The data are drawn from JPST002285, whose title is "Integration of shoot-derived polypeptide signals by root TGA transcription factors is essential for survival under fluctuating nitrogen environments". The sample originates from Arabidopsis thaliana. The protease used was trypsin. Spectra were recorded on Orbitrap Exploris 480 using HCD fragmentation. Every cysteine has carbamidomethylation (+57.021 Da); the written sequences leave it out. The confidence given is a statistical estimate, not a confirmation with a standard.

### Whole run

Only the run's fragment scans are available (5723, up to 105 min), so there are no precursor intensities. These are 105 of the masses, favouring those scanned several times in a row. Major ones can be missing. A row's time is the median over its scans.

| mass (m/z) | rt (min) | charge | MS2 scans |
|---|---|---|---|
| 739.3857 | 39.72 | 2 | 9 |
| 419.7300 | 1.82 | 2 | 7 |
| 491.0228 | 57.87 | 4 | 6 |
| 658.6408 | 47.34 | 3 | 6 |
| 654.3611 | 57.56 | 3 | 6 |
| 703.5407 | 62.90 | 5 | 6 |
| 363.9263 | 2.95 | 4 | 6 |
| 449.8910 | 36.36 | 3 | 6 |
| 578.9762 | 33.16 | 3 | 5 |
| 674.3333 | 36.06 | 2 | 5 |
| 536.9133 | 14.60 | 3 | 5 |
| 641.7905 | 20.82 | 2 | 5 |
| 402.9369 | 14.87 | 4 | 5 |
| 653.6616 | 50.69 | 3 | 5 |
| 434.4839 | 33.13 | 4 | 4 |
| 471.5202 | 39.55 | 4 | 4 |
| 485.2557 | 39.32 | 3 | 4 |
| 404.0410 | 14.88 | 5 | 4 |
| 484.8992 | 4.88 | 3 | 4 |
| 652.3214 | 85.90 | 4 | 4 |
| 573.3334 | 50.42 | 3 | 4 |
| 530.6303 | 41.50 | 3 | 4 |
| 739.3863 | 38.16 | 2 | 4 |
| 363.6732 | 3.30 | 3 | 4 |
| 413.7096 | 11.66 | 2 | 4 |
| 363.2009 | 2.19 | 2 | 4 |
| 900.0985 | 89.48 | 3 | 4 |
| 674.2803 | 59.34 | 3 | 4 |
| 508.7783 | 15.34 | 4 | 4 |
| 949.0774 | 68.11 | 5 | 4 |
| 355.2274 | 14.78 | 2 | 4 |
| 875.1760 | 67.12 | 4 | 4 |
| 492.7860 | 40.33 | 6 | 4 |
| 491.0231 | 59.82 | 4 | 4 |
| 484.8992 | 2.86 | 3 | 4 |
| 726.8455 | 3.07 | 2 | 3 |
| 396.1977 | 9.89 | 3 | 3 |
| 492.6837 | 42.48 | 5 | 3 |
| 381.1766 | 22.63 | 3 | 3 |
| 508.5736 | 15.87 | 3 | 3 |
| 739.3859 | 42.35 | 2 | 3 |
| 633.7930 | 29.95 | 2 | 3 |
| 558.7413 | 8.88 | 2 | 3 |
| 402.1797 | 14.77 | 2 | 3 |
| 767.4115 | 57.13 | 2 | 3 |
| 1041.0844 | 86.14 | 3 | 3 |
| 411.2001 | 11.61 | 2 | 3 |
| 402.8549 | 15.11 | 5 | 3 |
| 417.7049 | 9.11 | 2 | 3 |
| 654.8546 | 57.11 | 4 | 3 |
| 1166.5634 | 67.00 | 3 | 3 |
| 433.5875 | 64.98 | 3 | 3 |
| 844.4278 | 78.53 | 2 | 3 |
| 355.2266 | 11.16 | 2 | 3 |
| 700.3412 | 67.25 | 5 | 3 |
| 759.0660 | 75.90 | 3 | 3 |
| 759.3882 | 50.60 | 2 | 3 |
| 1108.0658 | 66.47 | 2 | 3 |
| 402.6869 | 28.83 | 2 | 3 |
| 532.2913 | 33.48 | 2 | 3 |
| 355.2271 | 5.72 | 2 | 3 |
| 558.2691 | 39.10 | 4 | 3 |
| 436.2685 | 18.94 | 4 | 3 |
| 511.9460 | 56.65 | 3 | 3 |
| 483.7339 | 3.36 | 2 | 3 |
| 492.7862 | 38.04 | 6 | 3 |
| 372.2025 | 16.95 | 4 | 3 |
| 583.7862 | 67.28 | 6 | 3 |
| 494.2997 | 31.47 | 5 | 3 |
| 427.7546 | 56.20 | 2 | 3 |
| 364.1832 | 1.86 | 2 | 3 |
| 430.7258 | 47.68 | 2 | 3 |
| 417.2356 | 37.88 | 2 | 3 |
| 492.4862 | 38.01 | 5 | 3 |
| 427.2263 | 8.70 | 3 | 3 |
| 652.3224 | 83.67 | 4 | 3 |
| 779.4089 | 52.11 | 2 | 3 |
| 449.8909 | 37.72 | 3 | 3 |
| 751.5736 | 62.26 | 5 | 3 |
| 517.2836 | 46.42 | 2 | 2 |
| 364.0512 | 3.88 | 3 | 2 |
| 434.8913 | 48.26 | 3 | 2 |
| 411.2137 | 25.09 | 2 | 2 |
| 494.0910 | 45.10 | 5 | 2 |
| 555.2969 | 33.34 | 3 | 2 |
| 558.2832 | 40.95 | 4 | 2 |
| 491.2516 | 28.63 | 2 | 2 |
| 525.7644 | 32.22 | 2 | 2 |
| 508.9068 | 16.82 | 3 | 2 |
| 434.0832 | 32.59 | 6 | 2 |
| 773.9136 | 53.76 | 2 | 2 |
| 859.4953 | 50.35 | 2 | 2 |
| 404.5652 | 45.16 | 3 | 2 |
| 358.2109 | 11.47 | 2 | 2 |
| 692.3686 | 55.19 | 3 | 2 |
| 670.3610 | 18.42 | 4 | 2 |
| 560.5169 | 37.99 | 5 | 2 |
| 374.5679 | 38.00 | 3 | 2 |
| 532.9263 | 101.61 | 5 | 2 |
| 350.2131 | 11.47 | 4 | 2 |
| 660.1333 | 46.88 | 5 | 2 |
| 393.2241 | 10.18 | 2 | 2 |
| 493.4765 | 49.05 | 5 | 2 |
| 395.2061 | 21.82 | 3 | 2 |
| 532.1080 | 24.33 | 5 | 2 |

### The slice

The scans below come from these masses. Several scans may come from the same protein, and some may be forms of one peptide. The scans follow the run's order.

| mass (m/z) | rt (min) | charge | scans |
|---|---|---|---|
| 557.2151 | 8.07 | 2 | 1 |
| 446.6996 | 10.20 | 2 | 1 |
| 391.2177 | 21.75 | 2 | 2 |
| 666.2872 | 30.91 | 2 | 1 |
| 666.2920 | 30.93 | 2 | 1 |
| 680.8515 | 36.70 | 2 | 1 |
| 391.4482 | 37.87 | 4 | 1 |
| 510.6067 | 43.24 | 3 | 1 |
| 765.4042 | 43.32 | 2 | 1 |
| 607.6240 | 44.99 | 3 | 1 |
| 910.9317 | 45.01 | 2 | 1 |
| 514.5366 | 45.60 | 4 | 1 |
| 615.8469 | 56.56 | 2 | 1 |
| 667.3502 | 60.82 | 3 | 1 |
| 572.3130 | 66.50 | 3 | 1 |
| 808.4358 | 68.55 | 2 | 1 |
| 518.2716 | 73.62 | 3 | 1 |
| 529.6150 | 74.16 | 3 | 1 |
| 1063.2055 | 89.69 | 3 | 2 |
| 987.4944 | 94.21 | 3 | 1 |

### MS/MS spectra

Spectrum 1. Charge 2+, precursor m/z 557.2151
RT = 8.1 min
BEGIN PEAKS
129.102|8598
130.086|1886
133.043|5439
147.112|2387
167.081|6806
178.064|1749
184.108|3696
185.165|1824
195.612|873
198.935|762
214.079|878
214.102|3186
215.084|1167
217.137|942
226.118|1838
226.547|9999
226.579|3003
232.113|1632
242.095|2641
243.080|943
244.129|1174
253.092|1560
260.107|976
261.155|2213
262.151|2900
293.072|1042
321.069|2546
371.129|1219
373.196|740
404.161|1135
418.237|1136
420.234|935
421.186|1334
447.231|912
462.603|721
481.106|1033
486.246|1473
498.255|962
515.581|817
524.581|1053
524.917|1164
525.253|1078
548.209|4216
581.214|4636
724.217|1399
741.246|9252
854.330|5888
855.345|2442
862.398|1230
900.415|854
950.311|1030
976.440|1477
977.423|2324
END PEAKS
Peptide matches:
  QMICCCNK (0.90)
Source protein: Elongation factor 1-alpha 1 (A1, P0DH99)
Fragment ions: {"741.246": "y(5)", "129.102": "y(1)-H2O", "854.330": "y(6)", "133.043": "imm C(cam)", "581.214": "y(4)", "548.209": "prec-H2O^2", "242.095": "b(2)-H2O", "147.112": "y(1)", "261.155": "y(2)", "130.086": "y(1)-NH3", "232.113": "a(2)", "724.217": "y(5)-NH3", "421.186": "y(3)", "371.129": "y(5)^2", "244.129": "y(2)-NH3", "404.161": "y(3)-NH3", "260.107": "b(2)", "243.080": "b(2)-NH3"}

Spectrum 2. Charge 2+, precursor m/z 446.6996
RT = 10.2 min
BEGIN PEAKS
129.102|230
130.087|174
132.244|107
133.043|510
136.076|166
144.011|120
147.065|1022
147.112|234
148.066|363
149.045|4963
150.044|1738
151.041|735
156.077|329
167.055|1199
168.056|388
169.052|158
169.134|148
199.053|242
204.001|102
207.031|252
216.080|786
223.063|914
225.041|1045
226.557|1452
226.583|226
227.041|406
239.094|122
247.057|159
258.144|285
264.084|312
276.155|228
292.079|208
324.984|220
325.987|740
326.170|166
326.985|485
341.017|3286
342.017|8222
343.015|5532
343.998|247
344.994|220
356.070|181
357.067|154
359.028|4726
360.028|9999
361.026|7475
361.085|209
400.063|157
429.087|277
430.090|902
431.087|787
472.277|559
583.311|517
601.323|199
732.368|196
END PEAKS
Peptide matches:
  CMEPVEK (0.90)
Source protein: Heat shock 70 kDa protein 1 (HSP70-1, P22953) (or a close relative)
Fragment ions: {"472.277": "y(4)", "583.311": "y(5)-H2O", "133.043": "a(1)", "264.084": "a(2)", "258.144": "y(2)-H2O", "147.112": "y(1)", "129.102": "y(1)-H2O", "276.155": "y(2)", "292.079": "b(2)", "601.323": "y(5)", "732.368": "y(6)", "130.087": "y(1)-NH3"}

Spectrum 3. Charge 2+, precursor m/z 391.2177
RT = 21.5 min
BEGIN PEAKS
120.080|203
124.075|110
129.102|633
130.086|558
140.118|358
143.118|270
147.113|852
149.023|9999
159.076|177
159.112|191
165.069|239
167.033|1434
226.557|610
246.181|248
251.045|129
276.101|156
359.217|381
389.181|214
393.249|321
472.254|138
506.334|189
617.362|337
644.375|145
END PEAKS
Peptide matches:
  M[Oxidation]GIAFVK (0.90)
  M[Oxidation]GAIFVK (0.05)
The order of two neighbouring residues is in doubt.
Source protein: Jacalin-related lectin 16 (JAL16, O80735) (or a close relative)
Fragment ions (first sequence): {"147.113": "y(1)", "129.102": "y(1)-H2O", "130.086": "y(1)-NH3", "359.217": "prec-CH4SO^2", "617.362": "y(6)-NH3", "393.249": "y(3)", "246.181": "y(2)", "389.181": "b(4)", "120.080": "imm F", "472.254": "b(5)-CH4SO"}

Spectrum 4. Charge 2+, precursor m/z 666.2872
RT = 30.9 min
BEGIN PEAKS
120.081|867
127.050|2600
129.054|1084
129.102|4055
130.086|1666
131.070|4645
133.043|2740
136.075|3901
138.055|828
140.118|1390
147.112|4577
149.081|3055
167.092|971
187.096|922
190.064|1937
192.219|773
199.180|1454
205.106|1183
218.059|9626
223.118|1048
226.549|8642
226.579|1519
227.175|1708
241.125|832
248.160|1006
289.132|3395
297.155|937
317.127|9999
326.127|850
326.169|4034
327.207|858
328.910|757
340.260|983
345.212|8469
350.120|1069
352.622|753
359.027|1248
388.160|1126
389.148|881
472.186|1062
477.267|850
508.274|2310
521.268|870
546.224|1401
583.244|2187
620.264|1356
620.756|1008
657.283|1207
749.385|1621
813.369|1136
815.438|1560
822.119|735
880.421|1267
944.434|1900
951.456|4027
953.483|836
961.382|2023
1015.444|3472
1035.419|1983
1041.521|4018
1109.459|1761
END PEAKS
Peptide matches:
  CGVAMM[Oxidation]ASYPTK (0.75)
  CGVAM[Oxidation]MASYPTK (0.15)
Localization is not certain.
Source protein: Probable cysteine protease RD21C (RD21C, Q9LT78)
Fragment ions (first sequence): {"317.127": "b(3)", "218.059": "b(2)", "345.212": "y(3)", "147.112": "y(1)", "129.102": "y(1)-H2O", "951.456": "y(9)-CH4SO", "136.075": "imm Y", "289.132": "a(3)", "133.043": "a(1)", "508.274": "y(4)", "190.064": "a(2)", "130.086": "y(1)-NH3", "749.385": "y(7)-CH4SO", "880.421": "y(8)-CH4SO", "657.283": "prec-H2O^2", "388.160": "b(4)", "350.120": "int AMM[Oxidation]", "248.160": "y(2)"}

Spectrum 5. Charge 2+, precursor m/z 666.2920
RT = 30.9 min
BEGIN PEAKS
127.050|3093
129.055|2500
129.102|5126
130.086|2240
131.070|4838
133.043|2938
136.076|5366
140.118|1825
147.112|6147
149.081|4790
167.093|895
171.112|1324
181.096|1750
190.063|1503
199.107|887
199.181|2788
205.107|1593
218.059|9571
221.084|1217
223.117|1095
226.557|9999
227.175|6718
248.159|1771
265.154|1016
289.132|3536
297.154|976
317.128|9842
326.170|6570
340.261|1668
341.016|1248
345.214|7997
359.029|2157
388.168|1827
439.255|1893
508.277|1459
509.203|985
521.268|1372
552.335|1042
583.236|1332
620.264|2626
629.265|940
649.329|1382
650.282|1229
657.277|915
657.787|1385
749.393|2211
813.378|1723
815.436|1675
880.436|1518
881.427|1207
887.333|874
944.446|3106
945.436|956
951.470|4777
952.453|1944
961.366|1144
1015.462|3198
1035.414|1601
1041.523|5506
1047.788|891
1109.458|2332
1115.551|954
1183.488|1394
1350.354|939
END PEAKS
Peptide matches:
  CGVAMM[Oxidation]ASYPTK (0.95)
Source protein: Probable cysteine protease RD21C (RD21C, Q9LT78)
Fragment ions: {"317.128": "b(3)", "218.059": "b(2)", "345.214": "y(3)", "147.112": "y(1)", "136.076": "imm Y", "129.102": "y(1)-H2O", "289.132": "a(3)", "1015.462": "y(9)", "133.043": "a(1)", "130.086": "y(1)-NH3", "388.168": "b(4)", "248.159": "y(2)", "813.378": "y(7)", "190.063": "a(2)", "508.277": "y(4)", "657.787": "prec-NH3^2", "649.329": "y(6)-NH3", "657.277": "prec-H2O^2"}

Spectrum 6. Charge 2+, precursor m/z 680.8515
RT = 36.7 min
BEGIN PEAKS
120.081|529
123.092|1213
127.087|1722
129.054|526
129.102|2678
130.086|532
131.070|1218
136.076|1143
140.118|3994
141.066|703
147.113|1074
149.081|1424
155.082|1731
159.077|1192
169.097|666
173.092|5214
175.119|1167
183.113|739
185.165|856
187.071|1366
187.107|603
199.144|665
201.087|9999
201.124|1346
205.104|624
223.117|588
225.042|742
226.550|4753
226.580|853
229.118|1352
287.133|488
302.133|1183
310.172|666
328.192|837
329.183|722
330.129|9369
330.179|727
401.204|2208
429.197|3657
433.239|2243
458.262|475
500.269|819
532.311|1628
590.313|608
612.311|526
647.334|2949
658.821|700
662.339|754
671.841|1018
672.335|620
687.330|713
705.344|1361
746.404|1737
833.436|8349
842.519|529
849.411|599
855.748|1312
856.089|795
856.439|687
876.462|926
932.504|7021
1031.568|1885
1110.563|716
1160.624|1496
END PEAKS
Peptide matches:
  AEEVVSVDVSQAK (0.99)
Source protein: Thiosulfate sulfurtransferase 18 (STR18, Q9FKW8)
Fragment ions: {"201.087": "b(2)", "330.129": "b(3)", "833.436": "y(8)", "932.504": "y(9)", "173.092": "a(2)", "429.197": "b(4)", "647.334": "y(6)", "129.102": "y(1)-H2O", "433.239": "y(4)", "401.204": "a(4)", "1031.568": "y(10)", "746.404": "y(7)", "532.311": "y(5)", "1160.624": "y(11)", "229.118": "int EV", "201.124": "y(2)-NH3", "302.133": "a(3)", "147.113": "y(1)", "671.841": "prec-H2O^2", "329.183": "y(3)-NH3", "169.097": "int VS-H2O", "199.144": "int VV", "672.335": "prec-NH3^2", "187.107": "int VS", "130.086": "y(1)-NH3", "287.133": "int SQA"}

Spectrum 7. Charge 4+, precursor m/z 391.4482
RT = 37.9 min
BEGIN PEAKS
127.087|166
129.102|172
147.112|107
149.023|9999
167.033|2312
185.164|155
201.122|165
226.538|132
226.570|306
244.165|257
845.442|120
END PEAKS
Peptide matches:
  AMDLSMKHEYLPK (0.60)
Source protein: Cytochrome b-c1 complex subunit 7-1, mitochondrial (QCR7-1, Q9SUU5), if the peptide is right
Fragment ions: {"244.165": "y(2)", "129.102": "y(1)-H2O", "147.112": "y(1)"}

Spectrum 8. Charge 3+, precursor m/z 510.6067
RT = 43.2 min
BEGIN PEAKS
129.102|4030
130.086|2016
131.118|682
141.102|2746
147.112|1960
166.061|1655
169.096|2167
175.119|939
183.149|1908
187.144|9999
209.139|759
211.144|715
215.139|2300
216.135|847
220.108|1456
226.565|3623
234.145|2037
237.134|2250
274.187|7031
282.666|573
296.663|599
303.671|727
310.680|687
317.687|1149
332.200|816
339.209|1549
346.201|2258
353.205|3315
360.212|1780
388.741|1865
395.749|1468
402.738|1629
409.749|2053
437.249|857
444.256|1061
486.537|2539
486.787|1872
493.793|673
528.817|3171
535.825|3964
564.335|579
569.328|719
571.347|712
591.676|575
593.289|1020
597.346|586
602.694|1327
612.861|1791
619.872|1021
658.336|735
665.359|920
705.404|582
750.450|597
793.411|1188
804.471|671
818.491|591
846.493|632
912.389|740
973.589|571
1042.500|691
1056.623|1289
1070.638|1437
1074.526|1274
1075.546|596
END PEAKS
Peptide matches:
  TLLQSGHQYLDVR (0.99)
Source protein: Thiosulfate sulfurtransferase 18 (STR18, Q9FKW8)
Fragment ions: {"187.144": "a(2)", "274.187": "y(2)", "215.139": "b(2)", "1074.526": "y(9)", "793.411": "y(6)", "593.289": "y(10)-NH3^2", "175.119": "y(1)", "665.359": "y(5)", "658.336": "y(11)^2"}

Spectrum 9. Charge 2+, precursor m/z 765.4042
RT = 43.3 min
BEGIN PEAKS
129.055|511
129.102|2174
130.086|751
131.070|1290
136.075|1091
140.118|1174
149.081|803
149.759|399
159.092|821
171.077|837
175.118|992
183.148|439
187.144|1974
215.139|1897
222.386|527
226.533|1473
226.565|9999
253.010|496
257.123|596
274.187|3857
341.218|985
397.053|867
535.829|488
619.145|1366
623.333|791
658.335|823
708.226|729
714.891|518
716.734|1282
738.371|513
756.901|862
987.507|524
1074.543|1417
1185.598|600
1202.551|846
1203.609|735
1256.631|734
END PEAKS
The same neutral mass as scan 8, in a different charge state and at about the same time. Shared peaks include that scan's b(2), y(1), y(2), y(9) and y(11)^2.
Peptide matches:
  TLLQSGHQYLDVR (0.99)
Source protein: Thiosulfate sulfurtransferase 18 (STR18, Q9FKW8)
Fragment ions: {"274.187": "y(2)", "187.144": "a(2)", "215.139": "b(2)", "1074.543": "y(9)", "136.075": "imm Y", "175.118": "y(1)", "756.901": "prec-NH3^2", "658.335": "y(11)^2", "1256.631": "b(11)", "987.507": "y(8)", "714.891": "y(12)^2"}

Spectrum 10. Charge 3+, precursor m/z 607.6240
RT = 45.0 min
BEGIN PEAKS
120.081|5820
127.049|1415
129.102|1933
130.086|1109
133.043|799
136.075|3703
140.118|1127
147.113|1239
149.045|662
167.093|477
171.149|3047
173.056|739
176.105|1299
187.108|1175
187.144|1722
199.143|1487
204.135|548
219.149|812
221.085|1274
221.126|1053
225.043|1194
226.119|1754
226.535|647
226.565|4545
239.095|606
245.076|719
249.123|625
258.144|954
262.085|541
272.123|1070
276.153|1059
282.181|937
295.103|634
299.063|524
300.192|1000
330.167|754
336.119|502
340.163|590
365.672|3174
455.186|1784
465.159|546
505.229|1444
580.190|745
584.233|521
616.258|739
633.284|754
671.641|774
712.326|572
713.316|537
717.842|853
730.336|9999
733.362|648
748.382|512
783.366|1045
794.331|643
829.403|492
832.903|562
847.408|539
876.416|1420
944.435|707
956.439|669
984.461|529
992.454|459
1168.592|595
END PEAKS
Peptide matches:
  VVTIDGYEDVPQNDEK (0.99)
Source protein: Probable cysteine protease RD21C (RD21C, Q9LT78)
Fragment ions: {"730.336": "y(6)", "136.075": "imm Y", "365.672": "y(6)^2", "171.149": "a(2)", "129.102": "y(1)-H2O", "455.186": "int PQND", "226.119": "int PQ", "199.143": "b(2)", "505.229": "y(4)", "147.113": "y(1)", "130.086": "y(1)-NH3", "276.153": "y(2)", "300.192": "b(3)", "258.144": "y(2)-H2O", "282.181": "b(3)-H2O", "330.167": "int TID", "633.284": "y(5)", "173.056": "int DG", "616.258": "y(5)-NH3", "245.076": "int ED", "944.435": "y(8)", "340.163": "int PQN", "712.326": "y(6)-H2O", "465.159": "int DGYE", "713.316": "y(6)-NH3", "584.233": "int PQNDE", "748.382": "b(7)", "336.119": "int DGY", "829.403": "y(7)", "992.454": "b(9)"}

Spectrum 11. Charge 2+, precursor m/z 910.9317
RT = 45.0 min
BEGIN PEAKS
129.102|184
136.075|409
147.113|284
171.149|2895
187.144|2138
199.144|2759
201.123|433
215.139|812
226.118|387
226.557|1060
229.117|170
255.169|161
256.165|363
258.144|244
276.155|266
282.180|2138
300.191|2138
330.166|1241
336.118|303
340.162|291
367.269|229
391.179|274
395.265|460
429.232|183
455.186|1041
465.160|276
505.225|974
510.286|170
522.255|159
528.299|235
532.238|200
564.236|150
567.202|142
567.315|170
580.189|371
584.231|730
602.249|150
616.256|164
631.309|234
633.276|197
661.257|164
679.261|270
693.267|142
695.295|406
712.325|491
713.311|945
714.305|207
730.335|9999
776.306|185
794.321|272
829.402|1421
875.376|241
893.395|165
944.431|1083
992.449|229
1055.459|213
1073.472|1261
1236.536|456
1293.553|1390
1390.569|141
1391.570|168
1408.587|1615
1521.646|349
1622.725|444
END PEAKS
Same neutral mass as scan 10, at another charge and at about the same time. Shared peaks include that scan's b(9), y(1), y(2), y(4), y(5), y(6), y(7) and y(8).
Peptide matches:
  VVTIDGYEDVPQNDEK (0.99)
Source protein: Probable cysteine protease RD21C (RD21C, Q9LT78)
Fragment ions: {"730.335": "y(6)", "171.149": "a(2)", "199.144": "b(2)", "187.144": "int TI-CO", "282.180": "b(3)-H2O", "300.191": "b(3)", "1408.587": "y(12)", "829.402": "y(7)", "1293.553": "y(11)", "1073.472": "y(9)", "330.166": "int TID", "944.431": "y(8)", "455.186": "int PQND", "505.225": "y(4)", "713.311": "y(6)-NH3", "215.139": "int TI", "584.231": "int PQNDE", "712.325": "y(6)-H2O", "395.265": "b(4)-H2O", "1236.536": "y(10)", "1622.725": "y(14)", "201.123": "int VT", "136.075": "imm Y", "226.118": "int PQ", "1521.646": "y(13)", "336.118": "int DGY", "340.162": "int PQN", "147.113": "y(1)", "465.160": "int DGYE", "391.179": "y(3)", "276.155": "y(2)", "258.144": "y(2)-H2O", "528.299": "b(5)", "992.449": "b(9)", "1055.459": "y(9)-H2O", "633.276": "y(5)", "129.102": "y(1)-H2O", "429.232": "int VTID", "229.117": "int ID", "510.286": "b(5)-H2O", "567.315": "b(6)-H2O", "1391.570": "y(12)-NH3", "616.256": "y(5)-NH3", "1390.569": "y(12)-H2O"}

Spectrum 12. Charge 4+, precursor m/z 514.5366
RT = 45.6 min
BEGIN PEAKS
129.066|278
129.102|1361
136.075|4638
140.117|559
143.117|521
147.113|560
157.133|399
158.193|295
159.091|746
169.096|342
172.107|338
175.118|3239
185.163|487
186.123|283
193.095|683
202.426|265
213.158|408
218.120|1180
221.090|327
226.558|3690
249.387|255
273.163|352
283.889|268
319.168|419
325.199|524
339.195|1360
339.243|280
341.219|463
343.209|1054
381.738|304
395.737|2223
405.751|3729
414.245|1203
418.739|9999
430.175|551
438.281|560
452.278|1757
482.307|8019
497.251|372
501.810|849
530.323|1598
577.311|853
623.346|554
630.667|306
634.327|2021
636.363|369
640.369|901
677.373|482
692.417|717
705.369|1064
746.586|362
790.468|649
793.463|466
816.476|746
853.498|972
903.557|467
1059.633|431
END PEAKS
Peptide matches:
  RLNHGVLLVGYGAAGYAPAR (0.99)
Source protein: Cysteine protease RD19A (RD19A, P43296)
Fragment ions: {"136.075": "imm Y", "175.118": "y(1)", "395.737": "b(7)^2", "634.327": "y(6)", "452.278": "b(8)^2", "530.323": "b(10)^2", "339.195": "b(6)^2", "414.245": "y(4)", "705.369": "y(7)", "343.209": "y(3)", "640.369": "b(12)^2", "577.311": "y(5)", "501.810": "b(9)^2", "790.468": "b(7)", "325.199": "y(3)-H2O", "677.373": "b(6)", "903.557": "b(8)", "1059.633": "b(10)", "172.107": "y(3)^2"}

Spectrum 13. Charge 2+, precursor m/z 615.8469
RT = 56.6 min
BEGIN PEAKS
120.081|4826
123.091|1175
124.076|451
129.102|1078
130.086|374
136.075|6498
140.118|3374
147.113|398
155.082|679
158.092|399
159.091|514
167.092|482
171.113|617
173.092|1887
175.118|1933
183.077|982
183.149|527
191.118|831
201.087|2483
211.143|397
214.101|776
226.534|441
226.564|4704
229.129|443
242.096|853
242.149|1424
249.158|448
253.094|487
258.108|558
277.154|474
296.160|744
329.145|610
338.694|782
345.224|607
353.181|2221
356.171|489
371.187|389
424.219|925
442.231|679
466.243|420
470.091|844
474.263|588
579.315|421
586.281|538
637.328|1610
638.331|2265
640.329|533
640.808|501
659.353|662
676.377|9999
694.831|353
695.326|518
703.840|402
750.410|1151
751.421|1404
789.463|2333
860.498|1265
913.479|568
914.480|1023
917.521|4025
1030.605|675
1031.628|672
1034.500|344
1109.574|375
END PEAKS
Peptide matches:
  EALGALPLYQR (0.99)
Source protein: Cytochrome b-c1 complex subunit 7-1, mitochondrial (QCR7-1, Q9SUU5) (or a close relative)
Fragment ions: {"676.377": "y(5)", "136.075": "imm Y", "917.521": "y(8)", "201.087": "b(2)", "789.463": "y(6)", "353.181": "b(4)-H2O", "175.118": "y(1)", "173.092": "a(2)", "242.149": "int ALG", "860.498": "y(7)", "183.077": "b(2)-H2O", "424.219": "b(5)-H2O", "338.694": "y(5)^2", "296.160": "b(3)-H2O", "442.231": "b(5)", "1030.605": "y(9)", "659.353": "y(5)-NH3", "171.113": "int LG", "183.149": "int LP-CO", "277.154": "int LY", "249.158": "int LY-CO", "579.315": "y(4)", "466.243": "y(3)", "158.092": "y(1)-NH3", "211.143": "int LP", "371.187": "b(4)"}

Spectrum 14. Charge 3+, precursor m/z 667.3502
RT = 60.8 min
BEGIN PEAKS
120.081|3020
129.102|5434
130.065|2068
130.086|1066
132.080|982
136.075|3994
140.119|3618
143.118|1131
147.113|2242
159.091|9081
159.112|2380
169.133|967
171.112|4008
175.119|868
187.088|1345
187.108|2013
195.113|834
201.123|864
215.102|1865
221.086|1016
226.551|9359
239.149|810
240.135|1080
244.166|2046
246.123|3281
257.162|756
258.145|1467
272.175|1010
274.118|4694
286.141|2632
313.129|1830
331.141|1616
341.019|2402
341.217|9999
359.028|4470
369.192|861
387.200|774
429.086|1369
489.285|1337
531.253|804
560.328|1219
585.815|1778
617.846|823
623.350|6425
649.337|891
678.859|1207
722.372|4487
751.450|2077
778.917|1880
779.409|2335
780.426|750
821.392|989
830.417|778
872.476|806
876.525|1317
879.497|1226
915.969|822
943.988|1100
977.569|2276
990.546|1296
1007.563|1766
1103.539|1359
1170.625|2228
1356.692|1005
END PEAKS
Peptide matches:
  IINGVM[Oxidation]WM[Oxidation]PDRNRLPR (0.90)
Source protein: Protein ALP1-like (At3g55350, Q9M2U3)
Fragment ions: {"341.217": "b(3)", "159.091": "imm W", "1170.625": "y(9)", "585.815": "y(9)^2", "678.859": "y(10)^2", "943.988": "y(15)^2", "272.175": "y(2)", "1356.692": "y(10)", "821.392": "y(13)-H2O^2", "175.119": "y(1)", "369.192": "int PDR", "830.417": "b(7)"}

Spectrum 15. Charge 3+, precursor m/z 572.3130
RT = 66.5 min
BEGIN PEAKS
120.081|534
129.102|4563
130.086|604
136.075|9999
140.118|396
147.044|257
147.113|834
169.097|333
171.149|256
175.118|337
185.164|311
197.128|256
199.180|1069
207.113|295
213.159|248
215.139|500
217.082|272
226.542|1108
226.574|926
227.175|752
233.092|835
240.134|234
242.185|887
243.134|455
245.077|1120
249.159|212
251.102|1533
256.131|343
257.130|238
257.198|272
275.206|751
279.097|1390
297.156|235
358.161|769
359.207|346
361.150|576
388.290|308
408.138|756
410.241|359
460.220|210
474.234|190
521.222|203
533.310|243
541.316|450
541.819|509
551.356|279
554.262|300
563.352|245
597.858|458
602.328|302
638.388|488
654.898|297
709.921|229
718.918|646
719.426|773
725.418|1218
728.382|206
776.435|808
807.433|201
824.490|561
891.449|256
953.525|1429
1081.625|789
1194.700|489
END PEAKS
Peptide matches:
  YDEIIKEVSSYLKK (0.99)
Source protein: Elongation factor 1-alpha 1 (A1, P0DH99)
Fragment ions: {"136.075": "imm Y", "129.102": "y(1)-H2O", "251.102": "a(2)", "953.525": "y(8)", "279.097": "b(2)", "725.418": "y(6)", "245.077": "int DE", "199.180": "int II-CO", "242.185": "int IK", "147.113": "y(1)", "776.435": "y(13)^2", "1081.625": "y(9)", "719.426": "y(12)^2+i", "358.161": "int DEI", "408.138": "b(3)", "227.175": "int II", "275.206": "y(2)", "718.918": "y(12)^2", "130.086": "y(1)-NH3", "824.490": "y(7)", "541.819": "y(9)^2+i", "215.139": "int EI-CO", "1194.700": "y(10)", "638.388": "y(5)", "597.858": "y(10)^2", "243.134": "int EI", "541.316": "y(9)^2", "388.290": "y(3)", "551.356": "y(4)", "217.082": "int DE-CO", "257.198": "y(2)-H2O", "891.449": "b(7)", "709.921": "y(12)-H2O^2", "521.222": "b(4)"}

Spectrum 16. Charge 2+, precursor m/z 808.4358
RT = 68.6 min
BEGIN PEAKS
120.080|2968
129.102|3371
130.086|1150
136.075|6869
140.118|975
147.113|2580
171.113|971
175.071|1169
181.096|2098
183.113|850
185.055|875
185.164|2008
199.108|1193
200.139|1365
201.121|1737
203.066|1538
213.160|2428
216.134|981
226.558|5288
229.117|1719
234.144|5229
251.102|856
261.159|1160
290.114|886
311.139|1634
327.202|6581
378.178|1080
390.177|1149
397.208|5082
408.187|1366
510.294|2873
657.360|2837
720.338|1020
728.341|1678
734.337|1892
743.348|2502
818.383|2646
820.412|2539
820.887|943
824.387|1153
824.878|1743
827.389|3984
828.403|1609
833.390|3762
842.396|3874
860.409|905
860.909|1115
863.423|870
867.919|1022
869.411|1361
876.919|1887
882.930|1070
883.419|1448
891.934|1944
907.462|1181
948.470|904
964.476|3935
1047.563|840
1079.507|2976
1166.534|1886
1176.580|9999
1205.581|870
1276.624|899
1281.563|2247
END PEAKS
Peptide matches:
  IVNIPYMLNTPQGR (0.60)
Source protein: Thiosulfate sulfurtransferase 18 (STR18, Q9FKW8), if the peptide is right
Fragment ions: {"1176.580": "y(10)", "136.075": "imm Y", "327.202": "b(3)", "213.160": "b(2)", "185.164": "a(2)"}

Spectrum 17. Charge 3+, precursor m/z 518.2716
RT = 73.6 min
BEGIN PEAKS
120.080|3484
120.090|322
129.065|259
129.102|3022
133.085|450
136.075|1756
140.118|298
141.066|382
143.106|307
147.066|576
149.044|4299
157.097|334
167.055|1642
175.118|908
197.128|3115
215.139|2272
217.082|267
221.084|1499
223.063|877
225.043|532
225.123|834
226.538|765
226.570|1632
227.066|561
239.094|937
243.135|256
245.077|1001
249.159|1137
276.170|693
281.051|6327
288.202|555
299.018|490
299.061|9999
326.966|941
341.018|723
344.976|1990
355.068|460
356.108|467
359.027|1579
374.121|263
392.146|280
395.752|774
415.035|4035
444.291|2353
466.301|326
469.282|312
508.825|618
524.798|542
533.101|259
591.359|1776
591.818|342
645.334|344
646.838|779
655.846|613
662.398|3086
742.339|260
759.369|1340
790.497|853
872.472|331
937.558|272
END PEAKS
Peptide matches:
  ELEDEFKAFGVLR (0.99)
Source protein: Serine/arginine-rich splicing factor RSZ21 (RSZ21, O81127)
Fragment ions: {"120.080": "imm F", "662.398": "y(6)", "444.291": "y(4)", "215.139": "a(2)", "591.359": "y(5)", "175.118": "y(1)", "790.497": "y(7)", "225.123": "b(2)-H2O", "646.838": "y(11)-H2O^2", "395.752": "y(7)^2", "655.846": "y(11)^2", "288.202": "y(2)", "524.798": "y(9)-H2O^2", "356.108": "int EDE-H2O", "469.282": "y(8)^2", "392.146": "int DEF", "937.558": "y(8)", "374.121": "int EDE", "243.135": "b(2)"}

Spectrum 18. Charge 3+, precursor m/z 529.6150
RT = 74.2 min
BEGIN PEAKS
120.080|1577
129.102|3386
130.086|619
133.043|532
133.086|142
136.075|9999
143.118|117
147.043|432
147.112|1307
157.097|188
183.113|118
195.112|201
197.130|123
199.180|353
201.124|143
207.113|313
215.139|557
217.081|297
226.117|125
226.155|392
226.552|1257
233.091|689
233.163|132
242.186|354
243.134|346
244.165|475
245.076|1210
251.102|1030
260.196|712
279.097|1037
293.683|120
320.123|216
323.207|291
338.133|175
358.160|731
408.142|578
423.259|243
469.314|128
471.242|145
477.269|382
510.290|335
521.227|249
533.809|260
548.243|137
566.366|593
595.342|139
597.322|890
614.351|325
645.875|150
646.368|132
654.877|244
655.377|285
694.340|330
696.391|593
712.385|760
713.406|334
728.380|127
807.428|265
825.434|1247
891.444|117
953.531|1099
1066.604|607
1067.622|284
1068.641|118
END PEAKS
Against scan 15, the neutral mass is about 128.09 Da lighter. Recurring here: scan 15's b(2), b(3), b(4), b(7) and y(1). Shifted by that mass: that scan's y(3) to 260.196 (y(2) here), y(4) to 423.259 (y(3) here), y(5) to 510.290 (y(4) here), y(6) to 597.322 (y(5) here), y(7) to 696.391 (y(6) here).
Peptide matches:
  YDEIIKEVSSYLK (0.99)
Source protein: Elongation factor 1-alpha 1 (A1, P0DH99)
Fragment ions: {"136.075": "imm Y", "129.102": "y(1)-H2O", "147.112": "y(1)", "825.434": "y(7)", "245.076": "int DE", "953.531": "y(8)", "279.097": "b(2)", "251.102": "a(2)", "597.322": "y(5)", "712.385": "y(12)^2", "358.160": "int DEI", "260.196": "y(2)", "130.086": "y(1)-NH3", "1066.604": "y(9)", "696.391": "y(6)", "408.142": "b(3)", "215.139": "int EI-CO", "477.269": "y(8)^2", "242.186": "y(2)-H2O", "243.134": "int EI", "510.290": "y(4)", "217.081": "int DE-CO", "655.377": "y(11)^2+i", "807.428": "y(7)-H2O", "533.809": "y(9)^2", "521.227": "b(4)", "654.877": "y(11)^2", "423.259": "y(3)", "320.123": "int SSY-H2O", "338.133": "int SSY", "471.242": "int DEII", "891.444": "b(7)"}

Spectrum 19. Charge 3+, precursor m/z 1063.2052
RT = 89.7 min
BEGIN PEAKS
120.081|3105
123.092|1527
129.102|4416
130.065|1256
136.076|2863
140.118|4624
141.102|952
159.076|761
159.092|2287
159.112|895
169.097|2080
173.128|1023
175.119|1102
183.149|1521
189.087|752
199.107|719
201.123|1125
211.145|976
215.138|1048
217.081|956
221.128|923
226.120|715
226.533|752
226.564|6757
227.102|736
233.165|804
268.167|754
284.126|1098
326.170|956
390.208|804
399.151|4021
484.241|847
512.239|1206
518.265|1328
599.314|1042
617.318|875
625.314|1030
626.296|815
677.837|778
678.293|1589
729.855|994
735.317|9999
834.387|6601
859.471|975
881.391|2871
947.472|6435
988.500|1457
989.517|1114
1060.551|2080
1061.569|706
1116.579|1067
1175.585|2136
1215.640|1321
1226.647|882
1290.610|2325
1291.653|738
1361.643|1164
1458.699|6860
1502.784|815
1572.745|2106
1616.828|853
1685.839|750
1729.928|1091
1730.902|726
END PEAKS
Peptide matches:
  VKNQEFLEQVSSLLNPADDILVGCQSGAR (0.99)
Source protein: Thiosulfate sulfurtransferase 18 (STR18, Q9FKW8)
Fragment ions: {"735.317": "y(7)", "1458.699": "y(14)", "834.387": "y(8)", "947.472": "y(9)", "399.151": "int PADD", "120.081": "imm F", "1290.610": "y(12)", "1175.585": "y(11)", "1572.745": "y(15)", "169.097": "int PA", "1060.551": "y(10)", "678.293": "y(6)", "988.500": "b(8)", "518.265": "y(5)", "1215.640": "b(10)", "1361.643": "y(13)", "201.123": "int SL", "175.119": "y(1)", "284.126": "int PAD", "1729.928": "b(15)", "1116.579": "b(9)", "599.314": "b(5)", "625.314": "int PADDIL", "173.128": "int SL-CO", "729.855": "y(14)^2", "211.145": "b(2)-NH3", "859.471": "b(7)", "141.102": "int PA-CO", "1502.784": "b(13)", "390.208": "y(4)", "1685.839": "y(16)"}

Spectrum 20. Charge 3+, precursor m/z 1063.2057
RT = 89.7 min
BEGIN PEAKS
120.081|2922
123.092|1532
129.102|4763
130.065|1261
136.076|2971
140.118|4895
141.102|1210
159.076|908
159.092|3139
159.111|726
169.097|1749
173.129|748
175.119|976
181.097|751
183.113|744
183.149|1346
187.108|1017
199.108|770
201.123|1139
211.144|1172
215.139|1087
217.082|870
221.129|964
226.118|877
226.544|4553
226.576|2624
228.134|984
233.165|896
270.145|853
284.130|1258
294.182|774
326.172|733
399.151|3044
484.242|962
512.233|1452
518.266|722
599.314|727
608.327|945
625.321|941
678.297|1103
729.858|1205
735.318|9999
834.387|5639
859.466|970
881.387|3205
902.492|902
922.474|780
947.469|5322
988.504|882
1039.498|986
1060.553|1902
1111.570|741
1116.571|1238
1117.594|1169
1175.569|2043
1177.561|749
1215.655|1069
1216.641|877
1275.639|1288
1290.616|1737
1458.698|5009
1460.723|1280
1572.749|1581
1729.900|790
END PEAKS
The same precursor as scan 19 and at about the same time. Shared peaks include scan 19's y(8), y(9), y(10), y(11), y(12), y(14), y(14)^2 and y(15).
Peptide matches:
  VKNQEFLEQVSSLLNPADDILVGCQSGAR (0.99)
Source protein: Thiosulfate sulfurtransferase 18 (STR18, Q9FKW8)
Fragment ions: {"735.318": "y(7)", "834.387": "y(8)", "947.469": "y(9)", "1458.698": "y(14)", "399.151": "int PADD", "120.081": "imm F", "1175.569": "y(11)", "1060.553": "y(10)", "169.097": "int PA", "1290.616": "y(12)", "1572.749": "y(15)", "512.233": "int PADDI", "1116.571": "b(9)", "141.102": "int PA-CO", "729.858": "y(14)^2", "211.144": "b(2)-NH3", "201.123": "int SL", "678.297": "y(6)", "187.108": "int VS", "228.134": "int QV", "175.119": "y(1)", "859.466": "b(7)", "608.327": "b(10)^2", "625.321": "int PADDIL", "988.504": "b(8)", "1729.900": "b(15)", "173.129": "int SL-CO", "183.113": "int SL-H2O", "599.314": "b(5)", "159.111": "int VS-CO", "518.266": "y(5)"}

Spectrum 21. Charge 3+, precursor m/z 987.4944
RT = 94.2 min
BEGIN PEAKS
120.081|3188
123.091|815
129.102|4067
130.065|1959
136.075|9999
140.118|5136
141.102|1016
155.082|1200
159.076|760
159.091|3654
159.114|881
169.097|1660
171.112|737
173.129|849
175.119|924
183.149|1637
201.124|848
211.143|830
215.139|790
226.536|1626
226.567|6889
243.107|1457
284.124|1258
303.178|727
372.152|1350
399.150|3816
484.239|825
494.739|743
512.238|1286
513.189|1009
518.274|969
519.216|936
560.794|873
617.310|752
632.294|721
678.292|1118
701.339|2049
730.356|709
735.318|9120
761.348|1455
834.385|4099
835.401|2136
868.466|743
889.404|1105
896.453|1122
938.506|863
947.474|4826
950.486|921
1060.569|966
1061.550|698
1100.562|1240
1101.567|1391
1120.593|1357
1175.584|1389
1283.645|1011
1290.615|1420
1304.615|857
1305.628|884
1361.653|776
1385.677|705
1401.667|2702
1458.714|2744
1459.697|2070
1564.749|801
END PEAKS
Relative to scan 19, this peptide measures about 227.13 Da lighter. Recurring here: that scan's y(7), y(8), y(9), y(10), y(11), y(12), y(13) and y(14).
Peptide matches:
  NQEFLEQVSSLLNPADDILVGCQSGAR (0.90)
Source protein: Thiosulfate sulfurtransferase 18 (STR18, Q9FKW8)
Fragment ions: {"735.318": "y(7)", "947.474": "y(9)", "834.385": "y(8)", "399.150": "int PADD", "120.081": "imm F", "1458.714": "y(14)", "243.107": "b(2)", "761.348": "b(6)", "1290.615": "y(12)", "1175.584": "y(11)", "372.152": "b(3)", "512.238": "int PADDI", "284.124": "int PAD", "1100.562": "y(21)^2", "678.292": "y(6)", "889.404": "b(7)", "518.274": "y(5)", "1060.569": "y(10)", "519.216": "b(4)", "175.119": "y(1)", "1361.653": "y(13)", "303.178": "y(3)", "632.294": "b(5)"}

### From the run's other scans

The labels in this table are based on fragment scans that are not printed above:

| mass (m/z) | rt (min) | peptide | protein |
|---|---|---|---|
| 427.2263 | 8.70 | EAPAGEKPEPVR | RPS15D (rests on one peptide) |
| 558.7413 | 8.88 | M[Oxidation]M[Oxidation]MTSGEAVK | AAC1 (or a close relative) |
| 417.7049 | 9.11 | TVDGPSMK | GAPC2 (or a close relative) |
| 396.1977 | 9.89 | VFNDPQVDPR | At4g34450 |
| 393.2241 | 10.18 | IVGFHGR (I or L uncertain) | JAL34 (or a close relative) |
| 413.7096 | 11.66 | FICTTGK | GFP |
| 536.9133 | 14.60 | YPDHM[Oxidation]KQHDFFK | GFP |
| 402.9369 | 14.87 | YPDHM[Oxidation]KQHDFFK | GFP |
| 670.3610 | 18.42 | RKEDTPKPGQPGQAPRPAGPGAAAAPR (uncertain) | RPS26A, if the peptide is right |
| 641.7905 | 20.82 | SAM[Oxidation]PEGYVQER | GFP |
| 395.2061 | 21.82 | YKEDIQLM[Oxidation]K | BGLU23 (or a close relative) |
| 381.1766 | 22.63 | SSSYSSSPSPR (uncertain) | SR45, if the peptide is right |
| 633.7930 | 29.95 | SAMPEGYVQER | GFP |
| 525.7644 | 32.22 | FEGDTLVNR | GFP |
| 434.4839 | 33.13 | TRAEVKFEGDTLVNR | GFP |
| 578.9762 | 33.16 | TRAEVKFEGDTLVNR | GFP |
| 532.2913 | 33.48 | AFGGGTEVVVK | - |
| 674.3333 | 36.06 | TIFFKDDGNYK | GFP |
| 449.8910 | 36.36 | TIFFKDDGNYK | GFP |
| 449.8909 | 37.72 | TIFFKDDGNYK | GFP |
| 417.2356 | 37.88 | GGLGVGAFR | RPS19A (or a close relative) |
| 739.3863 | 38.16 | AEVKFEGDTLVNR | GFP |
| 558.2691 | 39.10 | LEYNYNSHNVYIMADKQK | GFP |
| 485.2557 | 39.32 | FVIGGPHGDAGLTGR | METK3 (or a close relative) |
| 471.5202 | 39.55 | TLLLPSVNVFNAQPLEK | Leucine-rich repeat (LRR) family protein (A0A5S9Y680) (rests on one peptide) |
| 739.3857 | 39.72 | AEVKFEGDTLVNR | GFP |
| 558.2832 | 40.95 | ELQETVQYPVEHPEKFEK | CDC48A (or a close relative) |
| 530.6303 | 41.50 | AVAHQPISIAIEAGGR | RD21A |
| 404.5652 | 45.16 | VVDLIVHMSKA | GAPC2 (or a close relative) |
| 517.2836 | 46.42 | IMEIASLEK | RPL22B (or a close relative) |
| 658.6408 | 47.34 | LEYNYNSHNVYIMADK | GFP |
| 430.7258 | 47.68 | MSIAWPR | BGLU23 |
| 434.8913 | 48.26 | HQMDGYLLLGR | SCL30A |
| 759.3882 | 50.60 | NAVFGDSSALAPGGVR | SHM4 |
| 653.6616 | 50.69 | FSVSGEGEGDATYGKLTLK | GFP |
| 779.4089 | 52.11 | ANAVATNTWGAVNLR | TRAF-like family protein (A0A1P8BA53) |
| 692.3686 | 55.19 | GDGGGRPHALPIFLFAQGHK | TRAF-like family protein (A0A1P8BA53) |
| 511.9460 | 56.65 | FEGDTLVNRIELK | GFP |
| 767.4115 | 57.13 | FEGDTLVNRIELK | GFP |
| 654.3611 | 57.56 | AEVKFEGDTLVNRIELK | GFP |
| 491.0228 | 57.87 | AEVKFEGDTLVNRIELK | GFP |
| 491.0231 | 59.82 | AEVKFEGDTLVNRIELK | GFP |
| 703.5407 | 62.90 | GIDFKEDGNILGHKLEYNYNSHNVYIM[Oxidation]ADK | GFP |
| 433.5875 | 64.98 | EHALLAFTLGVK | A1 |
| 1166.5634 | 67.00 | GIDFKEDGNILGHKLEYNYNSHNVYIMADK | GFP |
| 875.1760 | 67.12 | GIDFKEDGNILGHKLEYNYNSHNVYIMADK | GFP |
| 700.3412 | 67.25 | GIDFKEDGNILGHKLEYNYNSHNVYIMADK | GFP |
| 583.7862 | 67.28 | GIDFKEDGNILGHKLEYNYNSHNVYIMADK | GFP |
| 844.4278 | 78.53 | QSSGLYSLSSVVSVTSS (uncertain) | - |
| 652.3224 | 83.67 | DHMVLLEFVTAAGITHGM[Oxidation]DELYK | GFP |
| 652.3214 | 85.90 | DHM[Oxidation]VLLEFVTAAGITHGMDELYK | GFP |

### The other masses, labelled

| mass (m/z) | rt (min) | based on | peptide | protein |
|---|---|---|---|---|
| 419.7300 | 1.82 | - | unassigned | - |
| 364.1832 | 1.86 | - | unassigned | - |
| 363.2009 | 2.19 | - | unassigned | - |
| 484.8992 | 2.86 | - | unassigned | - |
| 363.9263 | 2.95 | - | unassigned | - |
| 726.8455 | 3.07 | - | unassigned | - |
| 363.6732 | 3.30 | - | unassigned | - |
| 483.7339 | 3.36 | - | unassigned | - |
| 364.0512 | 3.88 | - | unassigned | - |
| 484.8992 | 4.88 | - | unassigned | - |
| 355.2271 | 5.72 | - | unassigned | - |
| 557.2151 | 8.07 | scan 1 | QMICCCNK | A1 |
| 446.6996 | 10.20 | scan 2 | CMEPVEK | HSP70-1 (or a close relative) |
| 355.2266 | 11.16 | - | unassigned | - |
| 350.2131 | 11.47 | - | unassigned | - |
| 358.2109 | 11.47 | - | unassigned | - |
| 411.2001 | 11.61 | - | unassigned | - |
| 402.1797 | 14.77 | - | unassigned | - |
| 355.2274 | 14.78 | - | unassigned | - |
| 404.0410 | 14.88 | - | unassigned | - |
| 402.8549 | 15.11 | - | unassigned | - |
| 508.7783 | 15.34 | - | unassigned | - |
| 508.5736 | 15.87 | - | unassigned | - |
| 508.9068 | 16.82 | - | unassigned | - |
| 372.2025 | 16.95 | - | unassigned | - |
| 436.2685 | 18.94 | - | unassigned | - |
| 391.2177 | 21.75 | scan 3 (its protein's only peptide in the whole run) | M[Oxidation]GIAFVK | JAL16 (or a close relative) (rests on one peptide) |
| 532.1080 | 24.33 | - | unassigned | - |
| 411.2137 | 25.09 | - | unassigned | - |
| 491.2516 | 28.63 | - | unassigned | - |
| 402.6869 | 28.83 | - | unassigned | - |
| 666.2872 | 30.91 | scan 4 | CGVAMM[Oxidation]ASYPTK (site uncertain) | RD21C |
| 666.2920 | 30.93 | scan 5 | CGVAMM[Oxidation]ASYPTK | RD21C |
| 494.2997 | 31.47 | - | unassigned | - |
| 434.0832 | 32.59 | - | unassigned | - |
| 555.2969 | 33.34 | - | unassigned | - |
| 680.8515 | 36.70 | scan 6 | AEEVVSVDVSQAK | STR18 |
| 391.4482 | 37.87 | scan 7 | AMDLSMKHEYLPK (uncertain) | QCR7-1, if the peptide is right |
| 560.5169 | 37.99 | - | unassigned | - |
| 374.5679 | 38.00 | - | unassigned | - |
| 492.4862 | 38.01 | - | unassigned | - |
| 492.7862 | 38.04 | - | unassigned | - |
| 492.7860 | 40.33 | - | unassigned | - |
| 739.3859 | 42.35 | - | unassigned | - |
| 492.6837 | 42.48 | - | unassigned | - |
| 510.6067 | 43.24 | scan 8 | TLLQSGHQYLDVR | STR18 |
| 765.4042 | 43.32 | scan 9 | TLLQSGHQYLDVR | STR18 |
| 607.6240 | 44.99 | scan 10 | VVTIDGYEDVPQNDEK | RD21C |
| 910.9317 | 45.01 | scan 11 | VVTIDGYEDVPQNDEK | RD21C |
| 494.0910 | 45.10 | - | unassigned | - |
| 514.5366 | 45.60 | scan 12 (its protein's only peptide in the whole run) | RLNHGVLLVGYGAAGYAPAR | RD19A (rests on one peptide) |
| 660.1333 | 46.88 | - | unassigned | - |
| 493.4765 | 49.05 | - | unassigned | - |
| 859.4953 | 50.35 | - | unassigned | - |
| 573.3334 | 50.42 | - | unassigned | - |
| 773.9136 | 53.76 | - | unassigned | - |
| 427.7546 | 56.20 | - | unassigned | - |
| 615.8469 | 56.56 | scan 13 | EALGALPLYQR | QCR7-1 (or a close relative) |
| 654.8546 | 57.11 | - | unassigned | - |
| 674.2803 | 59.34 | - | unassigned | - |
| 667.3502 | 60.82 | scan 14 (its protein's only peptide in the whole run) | IINGVM[Oxidation]WM[Oxidation]PDRNRLPR | At3g55350 (rests on one peptide) |
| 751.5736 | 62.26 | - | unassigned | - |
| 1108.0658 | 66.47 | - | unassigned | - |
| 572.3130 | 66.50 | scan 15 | YDEIIKEVSSYLKK | A1 |
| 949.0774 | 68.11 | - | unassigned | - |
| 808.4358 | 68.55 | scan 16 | IVNIPYMLNTPQGR (uncertain) | STR18, if the peptide is right |
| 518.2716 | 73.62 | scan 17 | ELEDEFKAFGVLR | RSZ21 |
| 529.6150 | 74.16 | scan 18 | YDEIIKEVSSYLK | A1 |
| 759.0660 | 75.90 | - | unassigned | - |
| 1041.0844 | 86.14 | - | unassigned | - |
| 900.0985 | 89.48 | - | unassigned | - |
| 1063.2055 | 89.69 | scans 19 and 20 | VKNQEFLEQVSSLLNPADDILVGCQSGAR | STR18 |
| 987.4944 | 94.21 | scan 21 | NQEFLEQVSSLLNPADDILVGCQSGAR | STR18 |
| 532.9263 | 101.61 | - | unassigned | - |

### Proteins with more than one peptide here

- Scans 1, 15 and 18: 3 peptides of Elongation factor 1-alpha 1 (A1, P0DH99). These scans cover residues 147-154 and 167-180 of its 449 residues.
- Scans 4, 5, 10 and 11: 2 peptides of Probable cysteine protease RD21C (RD21C, Q9LT78). These scans cover residues 235-250 and 335-346 of its 452 residues.
- Scans 6, 8, 9, 19, 20 and 21: 4 peptides of Thiosulfate sulfurtransferase 18 (STR18, Q9FKW8). These scans cover residues 11-36 and 65-93 of its 136 residues. Scan 16 may belong here too.